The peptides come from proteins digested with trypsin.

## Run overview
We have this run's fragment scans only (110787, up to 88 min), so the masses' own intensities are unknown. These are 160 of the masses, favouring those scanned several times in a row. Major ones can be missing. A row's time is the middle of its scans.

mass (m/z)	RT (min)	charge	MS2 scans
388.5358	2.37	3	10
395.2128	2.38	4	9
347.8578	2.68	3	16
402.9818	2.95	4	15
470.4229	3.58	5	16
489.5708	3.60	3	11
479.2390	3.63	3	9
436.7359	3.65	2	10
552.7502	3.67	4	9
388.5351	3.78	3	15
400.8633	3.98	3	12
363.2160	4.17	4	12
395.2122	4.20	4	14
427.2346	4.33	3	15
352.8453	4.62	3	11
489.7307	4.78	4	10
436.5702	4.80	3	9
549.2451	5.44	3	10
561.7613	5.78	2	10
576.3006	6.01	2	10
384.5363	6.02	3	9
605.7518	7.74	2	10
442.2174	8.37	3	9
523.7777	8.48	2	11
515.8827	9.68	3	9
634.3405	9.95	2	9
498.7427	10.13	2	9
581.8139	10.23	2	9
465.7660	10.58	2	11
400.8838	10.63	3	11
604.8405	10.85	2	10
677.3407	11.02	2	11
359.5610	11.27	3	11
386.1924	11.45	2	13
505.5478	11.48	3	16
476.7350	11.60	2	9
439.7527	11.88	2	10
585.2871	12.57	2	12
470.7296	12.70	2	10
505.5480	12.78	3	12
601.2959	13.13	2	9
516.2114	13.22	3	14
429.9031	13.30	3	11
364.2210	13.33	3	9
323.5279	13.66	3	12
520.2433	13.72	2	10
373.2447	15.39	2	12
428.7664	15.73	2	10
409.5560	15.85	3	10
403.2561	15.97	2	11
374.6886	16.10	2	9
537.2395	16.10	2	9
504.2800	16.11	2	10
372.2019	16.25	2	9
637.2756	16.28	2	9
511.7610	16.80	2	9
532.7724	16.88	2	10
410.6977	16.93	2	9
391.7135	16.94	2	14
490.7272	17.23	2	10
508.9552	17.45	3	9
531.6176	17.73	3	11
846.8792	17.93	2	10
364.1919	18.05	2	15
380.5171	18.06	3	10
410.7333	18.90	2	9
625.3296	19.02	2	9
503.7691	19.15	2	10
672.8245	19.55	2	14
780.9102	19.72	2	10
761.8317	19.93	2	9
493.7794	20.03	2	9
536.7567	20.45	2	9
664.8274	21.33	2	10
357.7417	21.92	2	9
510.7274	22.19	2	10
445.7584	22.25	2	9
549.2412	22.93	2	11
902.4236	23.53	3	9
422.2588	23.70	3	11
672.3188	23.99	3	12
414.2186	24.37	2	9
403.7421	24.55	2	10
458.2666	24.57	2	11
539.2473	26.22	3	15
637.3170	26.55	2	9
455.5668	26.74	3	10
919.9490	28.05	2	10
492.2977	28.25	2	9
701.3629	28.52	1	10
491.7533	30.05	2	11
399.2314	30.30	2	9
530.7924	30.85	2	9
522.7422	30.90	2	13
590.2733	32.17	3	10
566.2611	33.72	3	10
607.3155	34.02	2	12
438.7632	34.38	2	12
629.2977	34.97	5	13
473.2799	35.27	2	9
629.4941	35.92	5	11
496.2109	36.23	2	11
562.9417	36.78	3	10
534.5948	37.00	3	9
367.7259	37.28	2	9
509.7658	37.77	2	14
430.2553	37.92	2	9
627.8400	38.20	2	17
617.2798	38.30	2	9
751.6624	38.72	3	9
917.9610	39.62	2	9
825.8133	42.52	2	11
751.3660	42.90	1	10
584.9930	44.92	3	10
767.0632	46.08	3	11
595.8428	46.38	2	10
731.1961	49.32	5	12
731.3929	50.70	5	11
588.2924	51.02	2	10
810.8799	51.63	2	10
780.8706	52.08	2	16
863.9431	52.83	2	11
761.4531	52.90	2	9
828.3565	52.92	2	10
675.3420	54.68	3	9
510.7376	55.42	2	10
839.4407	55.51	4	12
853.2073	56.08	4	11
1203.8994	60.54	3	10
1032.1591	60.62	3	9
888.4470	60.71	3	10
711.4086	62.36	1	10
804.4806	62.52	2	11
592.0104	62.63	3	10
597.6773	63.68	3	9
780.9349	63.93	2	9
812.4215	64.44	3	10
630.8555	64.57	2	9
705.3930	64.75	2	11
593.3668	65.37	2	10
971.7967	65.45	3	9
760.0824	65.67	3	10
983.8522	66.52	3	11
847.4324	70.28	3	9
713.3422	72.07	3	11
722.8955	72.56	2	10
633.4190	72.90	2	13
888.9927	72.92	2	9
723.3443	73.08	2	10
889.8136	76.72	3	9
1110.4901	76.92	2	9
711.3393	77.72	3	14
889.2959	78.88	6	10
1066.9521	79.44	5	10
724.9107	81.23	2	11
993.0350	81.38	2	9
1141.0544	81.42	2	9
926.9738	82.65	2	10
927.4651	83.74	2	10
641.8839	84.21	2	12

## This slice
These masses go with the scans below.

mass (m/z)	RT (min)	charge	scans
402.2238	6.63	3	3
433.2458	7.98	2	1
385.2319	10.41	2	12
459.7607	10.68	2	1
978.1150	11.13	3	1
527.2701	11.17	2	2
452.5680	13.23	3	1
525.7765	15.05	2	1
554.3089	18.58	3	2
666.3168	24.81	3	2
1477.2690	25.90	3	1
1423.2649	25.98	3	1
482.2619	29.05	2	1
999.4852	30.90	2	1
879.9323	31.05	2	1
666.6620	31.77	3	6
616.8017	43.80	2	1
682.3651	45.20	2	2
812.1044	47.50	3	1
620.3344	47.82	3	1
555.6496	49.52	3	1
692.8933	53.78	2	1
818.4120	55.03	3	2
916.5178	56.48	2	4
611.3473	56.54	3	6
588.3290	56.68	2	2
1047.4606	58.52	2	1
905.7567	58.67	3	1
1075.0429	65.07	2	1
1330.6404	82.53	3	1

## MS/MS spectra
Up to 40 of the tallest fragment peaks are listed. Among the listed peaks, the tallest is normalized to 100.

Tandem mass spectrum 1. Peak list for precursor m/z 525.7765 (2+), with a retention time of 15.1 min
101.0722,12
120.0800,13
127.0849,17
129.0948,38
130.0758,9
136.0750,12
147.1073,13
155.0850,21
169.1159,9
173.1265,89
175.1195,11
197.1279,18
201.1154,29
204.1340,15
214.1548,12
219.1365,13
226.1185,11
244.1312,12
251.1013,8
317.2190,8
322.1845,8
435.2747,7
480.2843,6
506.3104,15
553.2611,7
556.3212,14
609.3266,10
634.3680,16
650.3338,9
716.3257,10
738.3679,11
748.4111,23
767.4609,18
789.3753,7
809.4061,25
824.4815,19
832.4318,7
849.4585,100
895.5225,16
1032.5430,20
Matched peaks: 204.1340 (y2 +GK); 317.2190 (y3 +L); 480.2843 (y4 +Y); 609.3266 (y5 +E); 738.3679 (y6 +E); 809.4061 (y7 +A); 553.2611 (b5-H2O); 716.3257 (b6-H2O); 101.0722 (a1); 214.1548 (a2); 136.0750 (imm. Y)
Hits:
1. QIAEEYLGK	near certain

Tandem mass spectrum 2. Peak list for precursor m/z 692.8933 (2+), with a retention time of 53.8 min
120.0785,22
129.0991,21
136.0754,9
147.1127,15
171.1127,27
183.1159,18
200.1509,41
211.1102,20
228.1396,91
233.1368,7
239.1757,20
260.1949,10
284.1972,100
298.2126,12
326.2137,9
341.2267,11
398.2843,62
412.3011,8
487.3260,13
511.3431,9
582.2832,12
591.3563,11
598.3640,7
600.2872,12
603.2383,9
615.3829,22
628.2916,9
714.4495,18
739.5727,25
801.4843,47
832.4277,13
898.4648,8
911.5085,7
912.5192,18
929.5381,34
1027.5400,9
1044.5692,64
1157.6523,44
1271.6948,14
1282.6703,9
Matched peaks: 147.1127 (y1 +K); 260.1949 (y2 +L); 487.3260 (y4 +NL); 615.3829 (y5 +Q); 714.4495 (y6 +V); 801.4843 (y7 +S); 929.5381 (y8 +Q); 1044.5692 (y9 +D); 1157.6523 (y10 +L); 1271.6948 (y11 +N); 898.4648 (b8); 912.5192 (y8-NH3); 1027.5400 (y9-NH3); 211.1102 (b2-NH3)
Hits:
1. INLDQSVQNLLK	near certain

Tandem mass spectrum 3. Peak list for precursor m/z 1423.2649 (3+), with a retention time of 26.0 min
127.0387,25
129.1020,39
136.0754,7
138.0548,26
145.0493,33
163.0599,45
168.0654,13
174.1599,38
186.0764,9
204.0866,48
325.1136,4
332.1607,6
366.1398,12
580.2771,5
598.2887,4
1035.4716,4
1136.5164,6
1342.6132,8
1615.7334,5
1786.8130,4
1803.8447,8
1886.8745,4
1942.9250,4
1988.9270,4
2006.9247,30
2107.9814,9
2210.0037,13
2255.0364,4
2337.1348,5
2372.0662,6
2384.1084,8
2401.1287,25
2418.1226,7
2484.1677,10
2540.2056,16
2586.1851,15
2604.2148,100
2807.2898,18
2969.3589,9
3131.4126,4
Matched peaks: no assignments
Hits: unknown

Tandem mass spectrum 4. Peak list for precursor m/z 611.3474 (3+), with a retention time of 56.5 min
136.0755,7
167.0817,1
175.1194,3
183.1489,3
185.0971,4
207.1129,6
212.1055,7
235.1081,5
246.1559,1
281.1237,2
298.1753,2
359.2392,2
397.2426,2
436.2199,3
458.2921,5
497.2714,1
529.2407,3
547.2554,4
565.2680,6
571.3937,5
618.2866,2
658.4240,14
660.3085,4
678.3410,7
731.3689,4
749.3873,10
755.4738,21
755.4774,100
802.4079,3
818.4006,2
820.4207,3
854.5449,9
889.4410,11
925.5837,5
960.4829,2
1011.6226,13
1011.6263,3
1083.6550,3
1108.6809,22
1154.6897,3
Matched peaks: 175.1194 (y1 +R); 246.1559 (y2 +A); 359.2392 (y3 +L); 571.3937 (y5 +LV); 658.4240 (y6 +S); 755.4774 (y7 +P); 854.5449 (y8 +V); 925.5837 (y9 +A); 1083.6550 (y11 +AS); 1154.6897 (y12 +A); 235.1081 (b2 +YA); 565.2680 (b6); 678.3410 (b7 +I); 749.3873 (b8 +A); 820.4207 (b9 +A); 547.2554 (b6-H2O); 731.3689 (b8-H2O); 802.4079 (b9-H2O); 889.4410 (b10-H2O); 960.4829 (b11-H2O); 207.1129 (a2); 298.1753 (int PSL); 397.2426 (int VPSL); 136.0755 (imm. Y)
Hits:
1. YATASAIAASAVPSLVLAR	near certain

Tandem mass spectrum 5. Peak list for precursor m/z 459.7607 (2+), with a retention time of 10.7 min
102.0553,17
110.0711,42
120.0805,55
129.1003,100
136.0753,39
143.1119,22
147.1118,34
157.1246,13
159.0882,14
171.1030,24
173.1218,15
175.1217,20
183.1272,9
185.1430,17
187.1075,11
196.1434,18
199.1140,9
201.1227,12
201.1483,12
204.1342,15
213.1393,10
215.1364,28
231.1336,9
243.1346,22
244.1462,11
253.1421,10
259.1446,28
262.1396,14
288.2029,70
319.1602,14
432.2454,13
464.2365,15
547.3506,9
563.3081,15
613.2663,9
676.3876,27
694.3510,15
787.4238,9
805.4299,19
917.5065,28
Matched peaks: 147.1118 (y1 +K); 262.1396 (y2 +D); 464.2365 (y4 +TT); 563.3081 (y5 +V); 676.3876 (y6 +I); 805.4299 (y7 +E); 243.1346 (b2 +IE); 787.4238 (y7-H2O); 215.1364 (a2); 102.0553 (imm. E)
Hits:
1. IEIVTTDK	near certain

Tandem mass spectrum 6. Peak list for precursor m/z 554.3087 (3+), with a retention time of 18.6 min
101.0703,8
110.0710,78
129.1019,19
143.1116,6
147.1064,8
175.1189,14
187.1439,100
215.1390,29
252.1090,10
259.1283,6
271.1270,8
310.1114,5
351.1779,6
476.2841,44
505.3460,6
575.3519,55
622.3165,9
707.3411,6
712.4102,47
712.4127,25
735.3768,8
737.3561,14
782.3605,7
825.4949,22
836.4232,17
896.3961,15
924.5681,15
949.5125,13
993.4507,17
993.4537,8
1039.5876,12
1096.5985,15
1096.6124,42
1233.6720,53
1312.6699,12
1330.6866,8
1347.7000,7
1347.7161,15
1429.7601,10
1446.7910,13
Matched peaks: 175.1189 (y1 +R); 476.2841 (y4 +STL); 575.3519 (y5 +V); 712.4102 (y6 +H); 825.4949 (y7 +L); 924.5681 (y8 +V); 1039.5876 (y9 +D); 1096.6124 (y10 +G); 1233.6720 (y11 +H); 1347.7161 (y12 +N); 1446.7910 (y13 +V); 215.1390 (b2 +TI); 737.3561 (b7); 836.4232 (b8 +V); 949.5125 (b9 +L); 1330.6866 (y12-NH3); 1429.7601 (y13-NH3); 187.1439 (a2); 252.1090 (int NH); 351.1779 (int VNH); 110.0710 (imm. H)
Hits:
1. TIVNHGDVLHVSTLR	near certain

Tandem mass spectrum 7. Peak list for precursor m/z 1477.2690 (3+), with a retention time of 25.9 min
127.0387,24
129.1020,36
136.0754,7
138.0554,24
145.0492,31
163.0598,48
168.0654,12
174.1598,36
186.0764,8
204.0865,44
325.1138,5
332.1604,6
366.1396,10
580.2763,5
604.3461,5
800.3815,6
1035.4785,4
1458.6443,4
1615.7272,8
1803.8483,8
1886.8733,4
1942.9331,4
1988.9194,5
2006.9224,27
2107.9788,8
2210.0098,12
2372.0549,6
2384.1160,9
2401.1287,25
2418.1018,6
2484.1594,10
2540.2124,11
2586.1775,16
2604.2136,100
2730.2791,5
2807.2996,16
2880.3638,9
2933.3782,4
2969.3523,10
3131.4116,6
Matched peaks: no assignments
Hits: none found

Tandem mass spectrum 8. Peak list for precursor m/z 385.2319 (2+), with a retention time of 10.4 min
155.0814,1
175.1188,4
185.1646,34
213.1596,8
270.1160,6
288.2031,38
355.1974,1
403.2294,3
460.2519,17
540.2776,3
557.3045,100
Matched peaks: 175.1188 (y1 +R); 288.2031 (y2 +L); 403.2294 (y3 +D); 460.2519 (y4 +G); 557.3045 (y5 +P); 213.1596 (b2 +IV); 540.2776 (y5-NH3); 185.1646 (a2); 155.0814 (int PG)
Hits:
1. IVPGDLR	very likely

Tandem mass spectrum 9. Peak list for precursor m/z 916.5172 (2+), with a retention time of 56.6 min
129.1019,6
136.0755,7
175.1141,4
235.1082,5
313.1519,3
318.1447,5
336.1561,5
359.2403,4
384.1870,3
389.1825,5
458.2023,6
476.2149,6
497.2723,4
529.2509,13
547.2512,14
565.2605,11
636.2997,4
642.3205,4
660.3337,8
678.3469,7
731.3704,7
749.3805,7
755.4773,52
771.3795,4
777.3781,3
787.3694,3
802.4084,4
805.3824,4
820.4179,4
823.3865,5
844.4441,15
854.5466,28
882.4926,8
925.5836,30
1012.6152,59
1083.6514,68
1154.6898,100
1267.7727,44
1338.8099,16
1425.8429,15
Same neutral mass as scan 4, in a different charge state and at about the same time. Shared peaks include scan 4's b8, b9, y3, y7, y8, y9, y11 and y12.
Matched peaks: 359.2403 (y3 +LAR); 755.4773 (y7); 854.5466 (y8 +V); 925.5836 (y9 +A); 1012.6152 (y10 +S); 1083.6514 (y11 +A); 1154.6898 (y12 +A); 1267.7727 (y13 +I); 1338.8099 (y14 +A); 1425.8429 (y15 +S); 235.1082 (b2 +YA); 336.1561 (b3 +T); 565.2605 (b6 +ASA); 678.3469 (b7 +I); 749.3805 (b8 +A); 820.4179 (b9 +A); 318.1447 (b3-H2O); 389.1825 (b4-H2O); 476.2149 (b5-H2O); 547.2512 (b6-H2O); 660.3337 (b7-H2O); 731.3704 (b8-H2O); 802.4084 (b9-H2O); 136.0755 (imm. Y)
Hits:
1. YATASAIAASAVPSLVLAR	near certain

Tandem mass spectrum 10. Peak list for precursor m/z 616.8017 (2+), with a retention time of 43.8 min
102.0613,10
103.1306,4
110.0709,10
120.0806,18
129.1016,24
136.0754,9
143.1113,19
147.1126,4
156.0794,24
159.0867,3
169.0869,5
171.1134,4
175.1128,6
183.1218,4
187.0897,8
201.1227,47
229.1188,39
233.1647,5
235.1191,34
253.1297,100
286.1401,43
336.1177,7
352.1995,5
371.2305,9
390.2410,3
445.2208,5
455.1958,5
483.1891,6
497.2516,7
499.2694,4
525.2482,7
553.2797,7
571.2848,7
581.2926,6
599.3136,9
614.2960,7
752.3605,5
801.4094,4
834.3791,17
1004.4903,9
Matched peaks: 156.0794 (y1 +H); 253.1297 (y2 +P); 352.1995 (y3 +V); 499.2694 (y4 +F); 614.2960 (y5 +D); 834.3791 (y7 +GY); 1004.4903 (y9 +GI); 229.1188 (b2 +VE); 286.1401 (b3 +G); 235.1191 (y2-H2O); 201.1227 (a2); 171.1134 (int GI); 336.1177 (int GYD); 483.1891 (int GYDF); 110.0709 (imm. H); 120.0806 (imm. F); 136.0754 (imm. Y)
Hits:
1. VEGIGYDFVPH	near certain

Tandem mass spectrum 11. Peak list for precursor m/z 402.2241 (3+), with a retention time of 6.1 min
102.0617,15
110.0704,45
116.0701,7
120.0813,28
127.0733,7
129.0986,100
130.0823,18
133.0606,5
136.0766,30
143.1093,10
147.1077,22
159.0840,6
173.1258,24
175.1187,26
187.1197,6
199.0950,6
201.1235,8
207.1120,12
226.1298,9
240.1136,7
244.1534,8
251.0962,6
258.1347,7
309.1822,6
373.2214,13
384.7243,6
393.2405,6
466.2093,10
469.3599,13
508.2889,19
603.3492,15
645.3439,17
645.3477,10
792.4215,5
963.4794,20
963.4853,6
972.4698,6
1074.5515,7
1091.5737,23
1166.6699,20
Matched peaks: 175.1187 (y1 +R); 508.2889 (y4 +AVY); 645.3477 (y5 +H); 792.4215 (y6 +F); 963.4794 (y8 +GN); 1091.5737 (y9 +K); 1074.5515 (y9-NH3); 110.0704 (imm. H); 120.0813 (imm. F); 136.0766 (imm. Y)
Hits:
1. IKGNFHAVYR	near certain

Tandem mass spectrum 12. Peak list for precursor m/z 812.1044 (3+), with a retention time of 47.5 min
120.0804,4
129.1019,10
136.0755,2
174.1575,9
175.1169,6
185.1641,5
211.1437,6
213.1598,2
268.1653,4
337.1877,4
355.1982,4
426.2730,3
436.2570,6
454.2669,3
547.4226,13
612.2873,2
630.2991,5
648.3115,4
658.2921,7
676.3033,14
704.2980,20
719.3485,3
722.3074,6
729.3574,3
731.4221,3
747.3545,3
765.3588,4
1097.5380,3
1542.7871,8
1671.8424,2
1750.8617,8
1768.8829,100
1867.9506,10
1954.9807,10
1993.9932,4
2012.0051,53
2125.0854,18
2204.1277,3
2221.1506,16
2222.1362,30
Matched peaks: 175.1169 (y1 +R); 729.3574 (y6); 1542.7871 (y14); 1671.8424 (y15 +E); 1768.8829 (y16 +P); 1867.9506 (y17 +V); 1954.9807 (y18 +S); 2012.0051 (y19 +G); 2125.0854 (y20 +L); 2222.1362 (y21 +P); 213.1598 (b2 +VL); 1750.8617 (y16-H2O); 1993.9932 (y19-H2O); 2204.1277 (y21-H2O); 185.1641 (a2); 211.1437 (int LP); 268.1653 (int PLG); 355.1982 (int PLGS); 454.2669 (int PLGSV)
Hits:
1. VLPLGSVPEGTIISNVEERPGDR	very likely

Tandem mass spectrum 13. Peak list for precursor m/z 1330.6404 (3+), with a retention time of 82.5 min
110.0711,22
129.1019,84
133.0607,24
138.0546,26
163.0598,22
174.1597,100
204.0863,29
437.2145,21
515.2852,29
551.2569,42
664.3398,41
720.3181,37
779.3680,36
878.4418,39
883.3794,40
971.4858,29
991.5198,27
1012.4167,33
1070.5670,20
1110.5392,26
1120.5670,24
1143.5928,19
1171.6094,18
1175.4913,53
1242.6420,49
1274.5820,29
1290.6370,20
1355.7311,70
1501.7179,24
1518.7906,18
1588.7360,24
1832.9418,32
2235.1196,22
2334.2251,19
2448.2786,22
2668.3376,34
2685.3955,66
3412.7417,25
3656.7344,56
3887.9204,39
Matched peaks: 720.3181 (y6); 883.3794 (y7 +Y); 1012.4167 (y8 +E); 1175.4913 (y9 +Y); 1588.7360 (y14); 971.4858 (b9); 1070.5670 (b10 +V); 1171.6094 (b11 +T); 1242.6420 (b12 +A); 1355.7311 (b13 +I); 1518.7906 (b14 +Y); 129.1019 (y1-H2O)
Hits:
1. VPGSRPFTEVTAIYSDLM[Oxidation]SSVFSGGLVYEYSQEDNK selected as M+1	very likely

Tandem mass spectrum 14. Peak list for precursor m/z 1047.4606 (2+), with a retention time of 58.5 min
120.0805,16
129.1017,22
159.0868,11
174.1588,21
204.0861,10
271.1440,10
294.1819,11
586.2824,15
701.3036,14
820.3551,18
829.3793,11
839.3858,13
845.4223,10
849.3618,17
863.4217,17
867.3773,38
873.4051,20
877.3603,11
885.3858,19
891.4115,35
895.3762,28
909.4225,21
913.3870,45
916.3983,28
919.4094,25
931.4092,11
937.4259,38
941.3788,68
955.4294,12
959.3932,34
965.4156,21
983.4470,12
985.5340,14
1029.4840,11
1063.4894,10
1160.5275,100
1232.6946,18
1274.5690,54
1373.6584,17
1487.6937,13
Matched peaks: 294.1819 (y2 +FK); 586.2824 (y4 +YE); 701.3036 (y5 +D); 829.3793 (y6 +Q); 916.3983 (y7 +S); 1063.4894 (y8 +F); 1160.5275 (y9 +P); 1274.5690 (y10 +N); 1373.6584 (y11 +V); 1487.6937 (y12 +N); 820.3551 (b8); 129.1017 (y1-H2O); 120.0805 (imm. F)
Hits:
1. DADGTFNVNPFSQDYEFK	near certain

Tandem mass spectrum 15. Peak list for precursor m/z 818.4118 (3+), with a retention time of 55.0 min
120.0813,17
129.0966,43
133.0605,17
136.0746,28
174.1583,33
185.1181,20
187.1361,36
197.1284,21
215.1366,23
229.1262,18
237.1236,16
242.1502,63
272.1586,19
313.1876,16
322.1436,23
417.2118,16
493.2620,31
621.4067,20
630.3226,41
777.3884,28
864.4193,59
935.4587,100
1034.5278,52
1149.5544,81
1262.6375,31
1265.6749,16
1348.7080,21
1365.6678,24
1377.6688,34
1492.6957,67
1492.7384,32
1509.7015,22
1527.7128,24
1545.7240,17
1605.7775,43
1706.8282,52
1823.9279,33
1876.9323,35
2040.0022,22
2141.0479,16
Matched peaks: 493.2620 (y5); 630.3226 (y6 +H); 777.3884 (y7 +F); 864.4193 (y8 +S); 935.4587 (y9 +A); 1034.5278 (y10 +V); 1149.5544 (y11 +D); 1262.6375 (y12 +L); 1377.6688 (y13 +D); 1492.6957 (y14 +D); 1605.7775 (y15 +I); 1706.8282 (y16 +T); 1876.9323 (y18 +GL); 2040.0022 (y19 +Y); 2141.0479 (y20 +T); 242.1502 (b3 +GAL); 313.1876 (b4 +A); 272.1586 (int GLT); 120.0813 (imm. F); 136.0746 (imm. Y)
Hits:
1. GALATYGLTIDDLDVASFHGTSTK	near certain

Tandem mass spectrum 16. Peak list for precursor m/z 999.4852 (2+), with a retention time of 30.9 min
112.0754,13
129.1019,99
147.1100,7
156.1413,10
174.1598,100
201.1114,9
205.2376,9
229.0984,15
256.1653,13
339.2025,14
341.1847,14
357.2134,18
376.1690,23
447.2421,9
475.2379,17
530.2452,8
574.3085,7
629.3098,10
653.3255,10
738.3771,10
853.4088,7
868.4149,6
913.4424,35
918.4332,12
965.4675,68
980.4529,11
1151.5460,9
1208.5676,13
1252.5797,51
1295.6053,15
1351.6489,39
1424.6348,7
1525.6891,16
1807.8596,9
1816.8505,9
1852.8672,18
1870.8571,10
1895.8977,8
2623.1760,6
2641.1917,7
Matched peaks: 147.1100 (y1 +K); 738.3771 (y6); 853.4088 (y7 +D); 1252.5797 (y11); 1351.6489 (y12 +V); 913.4424 (y16++); 129.1019 (y1-H2O); 1807.8596 (y16-H2O); 530.2452 (b5-H2O); 629.3098 (b6-H2O); 256.1653 (int VVG); 376.1690 (int PMF); 475.2379 (int PMFV); 574.3085 (int PMFVV)
Hits:
1. TAPMFVVGVNEDKYNGEK	very likely

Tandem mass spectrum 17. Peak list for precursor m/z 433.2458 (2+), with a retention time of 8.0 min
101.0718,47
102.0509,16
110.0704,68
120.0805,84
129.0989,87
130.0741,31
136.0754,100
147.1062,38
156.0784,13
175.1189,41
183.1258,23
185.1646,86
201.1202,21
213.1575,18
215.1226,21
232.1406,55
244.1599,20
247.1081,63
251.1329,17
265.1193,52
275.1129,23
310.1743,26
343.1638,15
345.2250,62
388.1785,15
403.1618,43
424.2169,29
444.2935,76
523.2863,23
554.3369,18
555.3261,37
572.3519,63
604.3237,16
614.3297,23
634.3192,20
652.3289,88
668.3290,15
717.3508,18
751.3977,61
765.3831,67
Matched peaks: 310.1743 (y2 +YK); 424.2169 (y3 +N); 523.2863 (y4 +V); 652.3289 (y5 +E); 751.3977 (y6 +V); 213.1575 (b2 +IV); 634.3192 (y5-H2O); 185.1646 (a2); 136.0754 (imm. Y)
Hits:
1. IVEVNYK selected as M+1	near certain

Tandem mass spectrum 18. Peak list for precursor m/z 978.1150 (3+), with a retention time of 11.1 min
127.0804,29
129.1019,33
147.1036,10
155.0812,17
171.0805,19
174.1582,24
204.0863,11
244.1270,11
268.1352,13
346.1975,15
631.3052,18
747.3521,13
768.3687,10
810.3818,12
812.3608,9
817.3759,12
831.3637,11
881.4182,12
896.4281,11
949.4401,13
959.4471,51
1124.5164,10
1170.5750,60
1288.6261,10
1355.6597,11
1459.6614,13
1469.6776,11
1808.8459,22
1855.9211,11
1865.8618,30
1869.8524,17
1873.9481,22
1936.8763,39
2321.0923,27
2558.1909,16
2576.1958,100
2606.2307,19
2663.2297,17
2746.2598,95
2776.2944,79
Matched peaks: 631.3052 (y7); 817.3759 (y9 +GE); 1170.5750 (y13); 1355.6597 (y15 +GQ); 1808.8459 (y20); 1865.8618 (y21 +G); 1936.8763 (y22 +A); 2576.1958 (y29); 1288.6261 (y29++); 2746.2598 (y31 +P[Oxidation]G); 1124.5164 (b13); 129.1019 (y1-H2O); 896.4281 (y20-NH3++); 2558.1909 (y29-H2O); 831.3637 (b10-H2O); 155.0812 (int GP)
Hits:
1. GEP[Oxidation]GPP[Oxidation]GPAGFAGPP[Oxidation]GADGQPGAKGEP[Oxidation]GDAGAK	long shot

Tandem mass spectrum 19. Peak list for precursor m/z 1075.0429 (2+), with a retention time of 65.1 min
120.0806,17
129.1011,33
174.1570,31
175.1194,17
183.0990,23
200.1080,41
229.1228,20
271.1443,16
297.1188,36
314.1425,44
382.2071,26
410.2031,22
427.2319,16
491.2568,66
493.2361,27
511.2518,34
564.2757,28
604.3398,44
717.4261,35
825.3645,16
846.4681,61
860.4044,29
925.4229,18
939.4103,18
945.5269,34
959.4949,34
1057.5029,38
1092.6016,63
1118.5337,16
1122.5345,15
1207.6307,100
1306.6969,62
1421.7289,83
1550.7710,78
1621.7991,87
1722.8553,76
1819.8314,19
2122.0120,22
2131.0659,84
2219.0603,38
Matched peaks: 175.1194 (y1 +R); 491.2568 (y5); 604.3398 (y6 +I); 717.4261 (y7 +I); 846.4681 (y8 +E); 945.5269 (y9 +V); 1092.6016 (y10 +F); 1207.6307 (y11 +D); 1306.6969 (y12 +V); 1421.7289 (y13 +D); 1550.7710 (y14 +E); 1621.7991 (y15 +A); 1722.8553 (y16 +T); 314.1425 (b3 +QAN); 427.2319 (b4 +L); 297.1188 (b3-NH3); 410.2031 (b4-NH3); 511.2518 (b5-NH3); 825.3645 (b8-H2O); 925.4229 (b9-NH3); 120.0806 (imm. F)
Hits:
1. QANLTAEDVDFVEIIGGTTR	near certain

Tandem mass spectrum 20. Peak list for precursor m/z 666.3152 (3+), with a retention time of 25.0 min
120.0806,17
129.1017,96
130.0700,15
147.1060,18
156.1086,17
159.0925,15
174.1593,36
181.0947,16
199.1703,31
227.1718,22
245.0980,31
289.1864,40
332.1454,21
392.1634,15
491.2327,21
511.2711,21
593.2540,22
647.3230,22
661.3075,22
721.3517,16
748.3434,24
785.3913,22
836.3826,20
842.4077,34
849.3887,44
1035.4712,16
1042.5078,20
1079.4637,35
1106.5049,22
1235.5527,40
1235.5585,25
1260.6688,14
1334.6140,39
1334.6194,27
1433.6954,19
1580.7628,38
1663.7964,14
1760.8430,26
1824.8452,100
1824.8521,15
Matched peaks: 593.2540 (y5); 721.3517 (y6 +K); 836.3826 (y7 +D); 1079.4637 (y9 +NE); 1235.5527 (y11 +GV); 1334.6194 (y12 +V); 1433.6954 (y13 +V); 1580.7628 (y14 +F); 1824.8452 (y16 +PM[Oxidation]); 129.1017 (y1-H2O); 130.0700 (y2-NH3++); 1663.7964 (y15-CH4SO); 1760.8430 (y16-CH4SO); 392.1634 (int PM[Oxidation]F); 491.2327 (int PM[Oxidation]FV); 647.3230 (int PM[Oxidation]FVVG); 120.0806 (imm. F)
Hits:
1. TAPM[Oxidation]FVVGVNEDKYN[Ammonia-loss]GEK	toss-up
2. TAP[Oxidation]MFVVGVNEDKYN[Ammonia-loss]GEK	long shot
The doubt is over which residue is modified.

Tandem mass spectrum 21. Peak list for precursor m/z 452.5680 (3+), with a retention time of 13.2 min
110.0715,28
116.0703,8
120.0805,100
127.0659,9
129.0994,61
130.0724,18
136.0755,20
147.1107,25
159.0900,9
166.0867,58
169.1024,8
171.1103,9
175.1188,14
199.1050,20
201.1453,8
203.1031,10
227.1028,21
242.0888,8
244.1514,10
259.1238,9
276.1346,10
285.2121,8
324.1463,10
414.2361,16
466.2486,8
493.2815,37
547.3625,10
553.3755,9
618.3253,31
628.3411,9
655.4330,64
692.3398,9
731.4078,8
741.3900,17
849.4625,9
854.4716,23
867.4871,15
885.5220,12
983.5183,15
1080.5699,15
Matched peaks: 147.1107 (y1 +K); 741.3900 (y6); 854.4716 (y7 +L); 983.5183 (y8 +E); 1080.5699 (y9 +P); 276.1346 (b2 +FQ); 692.3398 (int PELSQH); 110.0715 (imm. H); 120.0805 (imm. F)
Hits:
1. FQPELSQHLEK	very likely

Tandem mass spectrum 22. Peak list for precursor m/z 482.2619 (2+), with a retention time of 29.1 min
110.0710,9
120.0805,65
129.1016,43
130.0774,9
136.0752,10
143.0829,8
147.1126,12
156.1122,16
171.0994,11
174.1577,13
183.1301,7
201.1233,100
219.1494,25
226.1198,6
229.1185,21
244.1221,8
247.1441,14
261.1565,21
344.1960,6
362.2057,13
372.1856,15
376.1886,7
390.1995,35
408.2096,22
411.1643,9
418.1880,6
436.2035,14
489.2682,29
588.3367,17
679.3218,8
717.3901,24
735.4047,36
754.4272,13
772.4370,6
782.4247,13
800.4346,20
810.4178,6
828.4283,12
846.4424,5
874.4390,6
Matched peaks: 147.1126 (y1 +K); 261.1565 (y2 +N); 390.1995 (y3 +E); 489.2682 (y4 +V); 588.3367 (y5 +V); 735.4047 (y6 +F); 229.1185 (b2 +DI); 376.1886 (b3 +F); 129.1016 (y1-H2O); 372.1856 (y3-H2O); 717.3901 (y6-H2O); 201.1233 (a2); 219.1494 (int FV-CO); 247.1441 (int FV); 120.0805 (imm. F)
Hits:
1. DIFVVENK	near certain

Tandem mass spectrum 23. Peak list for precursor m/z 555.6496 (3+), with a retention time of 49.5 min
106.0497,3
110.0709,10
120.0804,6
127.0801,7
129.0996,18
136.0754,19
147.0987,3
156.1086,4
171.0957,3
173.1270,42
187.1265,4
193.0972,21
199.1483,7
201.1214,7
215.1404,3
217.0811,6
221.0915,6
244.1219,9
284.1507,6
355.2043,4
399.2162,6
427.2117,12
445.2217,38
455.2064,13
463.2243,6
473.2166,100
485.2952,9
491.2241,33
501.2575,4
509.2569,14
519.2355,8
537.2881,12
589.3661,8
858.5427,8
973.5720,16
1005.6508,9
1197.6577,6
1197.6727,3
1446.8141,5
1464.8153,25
Matched peaks: 589.3661 (y5); 858.5427 (y8 +GLV); 973.5720 (y9 +N[Deamidated]); 1197.6577 (y11 +SH); 1464.8153 (y14 +GPL); 201.1214 (b2 +SI); 355.2043 (b4 +GP); 1446.8141 (y14-H2O); 173.1270 (a2); 110.0709 (imm. H)
Hits:
1. SIGPLSHN[Deamidated]GLVTLSLR	likely

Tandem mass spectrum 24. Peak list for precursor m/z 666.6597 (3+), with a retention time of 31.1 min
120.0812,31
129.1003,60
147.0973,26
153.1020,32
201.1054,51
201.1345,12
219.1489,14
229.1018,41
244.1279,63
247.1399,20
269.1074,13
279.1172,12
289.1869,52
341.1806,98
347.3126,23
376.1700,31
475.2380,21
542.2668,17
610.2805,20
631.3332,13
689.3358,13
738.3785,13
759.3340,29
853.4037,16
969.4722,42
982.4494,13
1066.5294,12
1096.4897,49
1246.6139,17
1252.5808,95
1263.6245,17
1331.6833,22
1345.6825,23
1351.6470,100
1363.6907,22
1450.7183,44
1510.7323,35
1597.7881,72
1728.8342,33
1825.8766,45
The same neutral mass as scan 16, at another charge and at about the same time. The peaks in common include scan 16's y6, y7, y11 and y12.
Matched peaks: 610.2805 (y5); 738.3785 (y6 +K); 853.4037 (y7 +D); 982.4494 (y8 +E); 1096.4897 (y9 +N); 1252.5808 (y11 +GV); 1351.6470 (y12 +V); 1450.7183 (y13 +V); 1597.7881 (y14 +F); 1728.8342 (y15 +M); 1825.8766 (y16 +P); 376.1700 (int PMF); 475.2380 (int PMFV); 120.0812 (imm. F)
Hits:
1. TAPMFVVGVNEDKYNGEK	near certain

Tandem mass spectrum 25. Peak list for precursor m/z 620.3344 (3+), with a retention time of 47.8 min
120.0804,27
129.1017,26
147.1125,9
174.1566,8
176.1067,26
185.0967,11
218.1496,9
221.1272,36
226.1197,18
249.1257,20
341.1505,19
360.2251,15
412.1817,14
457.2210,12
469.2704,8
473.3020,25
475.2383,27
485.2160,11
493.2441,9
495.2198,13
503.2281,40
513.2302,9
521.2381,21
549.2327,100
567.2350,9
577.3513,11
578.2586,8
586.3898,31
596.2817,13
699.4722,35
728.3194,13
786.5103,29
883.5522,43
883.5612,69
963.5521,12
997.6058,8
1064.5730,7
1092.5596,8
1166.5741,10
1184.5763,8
Matched peaks: 147.1125 (y1 +K); 218.1496 (y2 +A); 360.2251 (y4 +AA); 473.3020 (y5 +L); 586.3898 (y6 +I); 699.4722 (y7 +L); 786.5103 (y8 +S); 883.5612 (y9 +P); 997.6058 (y10 +N); 249.1257 (b2 +FT); 129.1017 (y1-H2O); 221.1272 (a2); 412.1817 (int PQDA); 513.2302 (int PQDAT); 120.0804 (imm. F)
Hits:
1. FTPQDATTNPSLILAAAK	near certain

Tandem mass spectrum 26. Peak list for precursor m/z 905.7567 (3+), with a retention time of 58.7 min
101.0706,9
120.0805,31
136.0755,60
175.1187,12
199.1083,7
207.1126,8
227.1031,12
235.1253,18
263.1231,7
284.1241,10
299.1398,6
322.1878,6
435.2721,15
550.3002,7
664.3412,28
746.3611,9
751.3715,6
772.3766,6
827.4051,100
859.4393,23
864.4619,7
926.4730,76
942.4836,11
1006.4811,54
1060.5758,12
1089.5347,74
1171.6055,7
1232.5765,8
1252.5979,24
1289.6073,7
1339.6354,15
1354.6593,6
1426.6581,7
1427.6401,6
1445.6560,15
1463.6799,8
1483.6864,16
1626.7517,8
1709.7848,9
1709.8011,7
Matched peaks: 175.1187 (y1 +R); 322.1878 (y2 +F); 435.2721 (y3 +I); 550.3002 (y4 +D); 664.3412 (y5 +N); 827.4051 (y6 +Y); 926.4730 (y7 +V); 1089.5347 (y8 +Y); 1252.5979 (y9 +Y); 1339.6354 (y10 +S); 1426.6581 (y11 +S); 1483.6864 (y12 +G); 1709.7848 (y14 +PE); 746.3611 (b6); 859.4393 (b7 +L); 1006.4811 (b8 +M[Oxidation]); 1232.5765 (b10 +PE); 1289.6073 (b11 +G); 942.4836 (b8-CH4SO); 1445.6560 (b13-H2O); 207.1126 (a2); 199.1083 (int PE-CO); 227.1031 (int PE); 284.1241 (int PEG); 101.0706 (imm. Q); 120.0805 (imm. F); 136.0755 (imm. Y)
Hits:
1. FSQVFHLM[Oxidation]PEGSSYYVYNDIFR	near certain

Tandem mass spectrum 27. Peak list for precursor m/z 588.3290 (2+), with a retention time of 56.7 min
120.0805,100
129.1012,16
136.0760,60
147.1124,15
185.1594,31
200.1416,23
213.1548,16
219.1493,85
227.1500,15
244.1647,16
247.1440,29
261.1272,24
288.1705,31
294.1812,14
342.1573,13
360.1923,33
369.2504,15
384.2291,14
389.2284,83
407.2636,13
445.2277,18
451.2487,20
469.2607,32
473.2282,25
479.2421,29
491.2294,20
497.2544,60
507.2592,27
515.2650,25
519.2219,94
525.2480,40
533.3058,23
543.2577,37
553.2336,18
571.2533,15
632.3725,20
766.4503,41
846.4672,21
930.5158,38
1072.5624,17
Matched peaks: 147.1124 (y1 +K); 294.1812 (y2 +F); 407.2636 (y3 +I); 766.4503 (y6 +PYV); 247.1440 (b2 +FV); 507.2592 (b4 +YP); 129.1012 (y1-H2O); 219.1493 (a2); 360.1923 (int VYP); 120.0805 (imm. F); 136.0760 (imm. Y)
Hits:
1. FVYPYVIFK	toss-up
2. FVYPYVLFK	toss-up
The I/L forms fit the peaks equally well.

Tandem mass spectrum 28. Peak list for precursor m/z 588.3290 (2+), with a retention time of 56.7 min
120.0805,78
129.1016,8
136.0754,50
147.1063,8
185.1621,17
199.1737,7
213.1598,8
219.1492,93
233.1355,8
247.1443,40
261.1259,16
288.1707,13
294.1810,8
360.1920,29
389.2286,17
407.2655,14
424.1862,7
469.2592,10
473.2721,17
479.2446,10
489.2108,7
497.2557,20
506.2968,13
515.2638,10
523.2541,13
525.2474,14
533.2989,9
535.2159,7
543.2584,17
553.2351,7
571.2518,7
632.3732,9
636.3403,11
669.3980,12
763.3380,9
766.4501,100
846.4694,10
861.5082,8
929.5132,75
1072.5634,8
Matched peaks: 294.1810 (y2 +FK); 407.2655 (y3 +I); 669.3980 (y5 +YV); 766.4501 (y6 +P); 929.5132 (y7 +Y); 247.1443 (b2 +FV); 129.1016 (y1-H2O); 219.1492 (a2); 213.1598 (int VI); 261.1259 (int YP); 360.1920 (int VYP); 424.1862 (int YPY); 523.2541 (int VYPY); 120.0805 (imm. F); 136.0754 (imm. Y)
Hits:
1. FVYPYVIFK	toss-up
2. FVYPYVLFK	toss-up
The I/L forms fit the peaks equally well.

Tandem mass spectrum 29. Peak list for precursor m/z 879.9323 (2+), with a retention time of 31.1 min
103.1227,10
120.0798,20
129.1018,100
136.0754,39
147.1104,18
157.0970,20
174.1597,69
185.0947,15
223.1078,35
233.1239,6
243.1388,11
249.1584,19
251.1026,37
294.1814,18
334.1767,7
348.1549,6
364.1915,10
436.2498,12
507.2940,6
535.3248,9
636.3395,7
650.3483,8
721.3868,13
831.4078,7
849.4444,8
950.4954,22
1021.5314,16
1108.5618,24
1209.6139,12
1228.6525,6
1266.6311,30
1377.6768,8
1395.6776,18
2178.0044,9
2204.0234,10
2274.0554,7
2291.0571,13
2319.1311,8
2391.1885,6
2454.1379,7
Matched peaks: 147.1104 (y1 +K); 294.1814 (y2 +F); 436.2498 (y4 +AA); 535.3248 (y5 +V); 650.3483 (y6 +D); 721.3868 (y7 +A); 849.4444 (y8 +Q); 950.4954 (y9 +T); 1021.5314 (y10 +A); 1108.5618 (y11 +S); 1209.6139 (y12 +T); 1266.6311 (y13 +G); 1395.6776 (y14 +E); 251.1026 (b2 +SY); 364.1915 (b3 +I); 129.1018 (y1-H2O); 1377.6768 (y14-H2O); 223.1078 (a2); 120.0798 (imm. F); 136.0754 (imm. Y)
Hits:
1. SYIEGTSATQADVAAFK	near certain

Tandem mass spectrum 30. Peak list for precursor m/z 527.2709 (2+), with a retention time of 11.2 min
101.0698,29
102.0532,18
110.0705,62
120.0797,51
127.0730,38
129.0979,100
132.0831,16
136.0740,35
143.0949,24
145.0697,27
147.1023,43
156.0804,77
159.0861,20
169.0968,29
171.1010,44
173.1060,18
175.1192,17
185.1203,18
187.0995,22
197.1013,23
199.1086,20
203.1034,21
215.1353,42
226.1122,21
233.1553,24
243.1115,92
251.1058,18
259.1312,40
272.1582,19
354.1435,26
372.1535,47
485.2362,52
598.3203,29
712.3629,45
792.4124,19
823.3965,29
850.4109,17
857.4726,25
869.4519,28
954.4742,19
Matched peaks: 243.1115 (y2 +SH); 372.1535 (y3 +E); 485.2362 (y4 +L); 598.3203 (y5 +L); 712.3629 (y6 +N); 954.4742 (y8 +NQ); 354.1435 (y3-H2O); 823.3965 (y7-NH3); 101.0698 (imm. Q); 110.0705 (imm. H)
Hits:
1. VNQNLLESH	near certain

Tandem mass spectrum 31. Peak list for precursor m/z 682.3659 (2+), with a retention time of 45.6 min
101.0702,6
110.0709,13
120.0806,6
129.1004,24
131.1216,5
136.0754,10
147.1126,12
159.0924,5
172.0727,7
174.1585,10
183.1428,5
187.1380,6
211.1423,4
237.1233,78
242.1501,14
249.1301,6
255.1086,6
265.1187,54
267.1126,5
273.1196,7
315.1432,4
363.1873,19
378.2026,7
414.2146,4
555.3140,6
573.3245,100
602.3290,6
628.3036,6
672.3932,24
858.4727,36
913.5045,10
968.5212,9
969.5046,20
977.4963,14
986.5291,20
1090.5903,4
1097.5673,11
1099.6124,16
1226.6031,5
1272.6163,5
Matched peaks: 147.1126 (y1 +K); 363.1873 (y3 +SE); 573.3245 (y5 +PI); 672.3932 (y6 +V); 858.4727 (y7 +W); 986.5291 (y8 +Q); 1099.6124 (y9 +I); 265.1187 (b2 +TY); 378.2026 (b3 +I); 555.3140 (y5-H2O); 968.5212 (y8-H2O); 969.5046 (y8-NH3); 237.1233 (a2); 211.1423 (int PI); 242.1501 (int IQ); 315.1432 (int QW); 414.2146 (int QWV); 101.0702 (imm. Q); 136.0754 (imm. Y); 159.0924 (imm. W)
Hits:
1. TYIQWVPISEK	near certain

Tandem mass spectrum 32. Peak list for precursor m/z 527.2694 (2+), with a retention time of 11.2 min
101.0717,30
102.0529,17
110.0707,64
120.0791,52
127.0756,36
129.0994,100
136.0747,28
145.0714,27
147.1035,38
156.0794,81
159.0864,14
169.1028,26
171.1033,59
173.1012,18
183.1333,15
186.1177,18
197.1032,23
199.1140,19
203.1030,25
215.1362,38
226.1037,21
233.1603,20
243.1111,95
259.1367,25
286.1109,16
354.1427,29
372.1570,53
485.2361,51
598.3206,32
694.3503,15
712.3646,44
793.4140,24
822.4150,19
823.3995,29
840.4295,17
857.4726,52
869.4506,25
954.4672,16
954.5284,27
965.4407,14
The same precursor as scan 30 and at about the same time. Recurring here: scan 30's y2, y3, y4, y5, y6 and y8.
Matched peaks: 156.0794 (y1 +H); 243.1111 (y2 +S); 372.1570 (y3 +E); 485.2361 (y4 +L); 598.3206 (y5 +L); 712.3646 (y6 +N); 840.4295 (y7 +Q); 954.4672 (y8 +N); 354.1427 (y3-H2O); 694.3503 (y6-H2O); 822.4150 (y7-H2O); 823.3995 (y7-NH3); 793.4140 (b7-H2O); 101.0717 (imm. Q); 110.0707 (imm. H)
Hits:
1. VNQNLLESH	near certain

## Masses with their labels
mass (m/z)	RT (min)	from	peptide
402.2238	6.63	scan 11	IKGNFHAVYR
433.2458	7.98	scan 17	IVEVNYK selected as M+1
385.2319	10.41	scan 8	IVPGDLR
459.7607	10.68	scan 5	IEIVTTDK
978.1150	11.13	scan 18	GEP[Oxidation]GPP[Oxidation]GPAGFAGPP[Oxidation]GADGQPGAKGEP[Oxidation]GDAGAK (only a guess)
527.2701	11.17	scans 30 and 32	VNQNLLESH
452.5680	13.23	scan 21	FQPELSQHLEK
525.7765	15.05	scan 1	QIAEEYLGK
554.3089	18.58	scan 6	TIVNHGDVLHVSTLR
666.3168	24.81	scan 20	TAPM[Oxidation]FVVGVNEDKYN[Ammonia-loss]GEK (uncertain)
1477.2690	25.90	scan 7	unlabelled
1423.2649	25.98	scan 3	unlabelled
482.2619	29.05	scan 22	DIFVVENK
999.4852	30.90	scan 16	TAPMFVVGVNEDKYNGEK
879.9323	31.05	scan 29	SYIEGTSATQADVAAFK
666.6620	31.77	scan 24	TAPMFVVGVNEDKYNGEK
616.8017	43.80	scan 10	VEGIGYDFVPH
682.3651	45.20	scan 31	TYIQWVPISEK
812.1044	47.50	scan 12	VLPLGSVPEGTIISNVEERPGDR
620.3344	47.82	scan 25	FTPQDATTNPSLILAAAK
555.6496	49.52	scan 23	SIGPLSHN[Deamidated]GLVTLSLR (uncertain)
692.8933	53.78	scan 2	INLDQSVQNLLK
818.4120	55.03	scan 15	GALATYGLTIDDLDVASFHGTSTK
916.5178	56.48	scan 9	YATASAIAASAVPSLVLAR
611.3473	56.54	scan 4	YATASAIAASAVPSLVLAR
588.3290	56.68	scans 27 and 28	FVYPYVIFK (I or L uncertain)
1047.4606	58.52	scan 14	DADGTFNVNPFSQDYEFK
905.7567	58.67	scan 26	FSQVFHLM[Oxidation]PEGSSYYVYNDIFR
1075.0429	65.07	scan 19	QANLTAEDVDFVEIIGGTTR
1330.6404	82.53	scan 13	VPGSRPFTEVTAIYSDLM[Oxidation]SSVFSGGLVYEYSQEDNK selected as M+1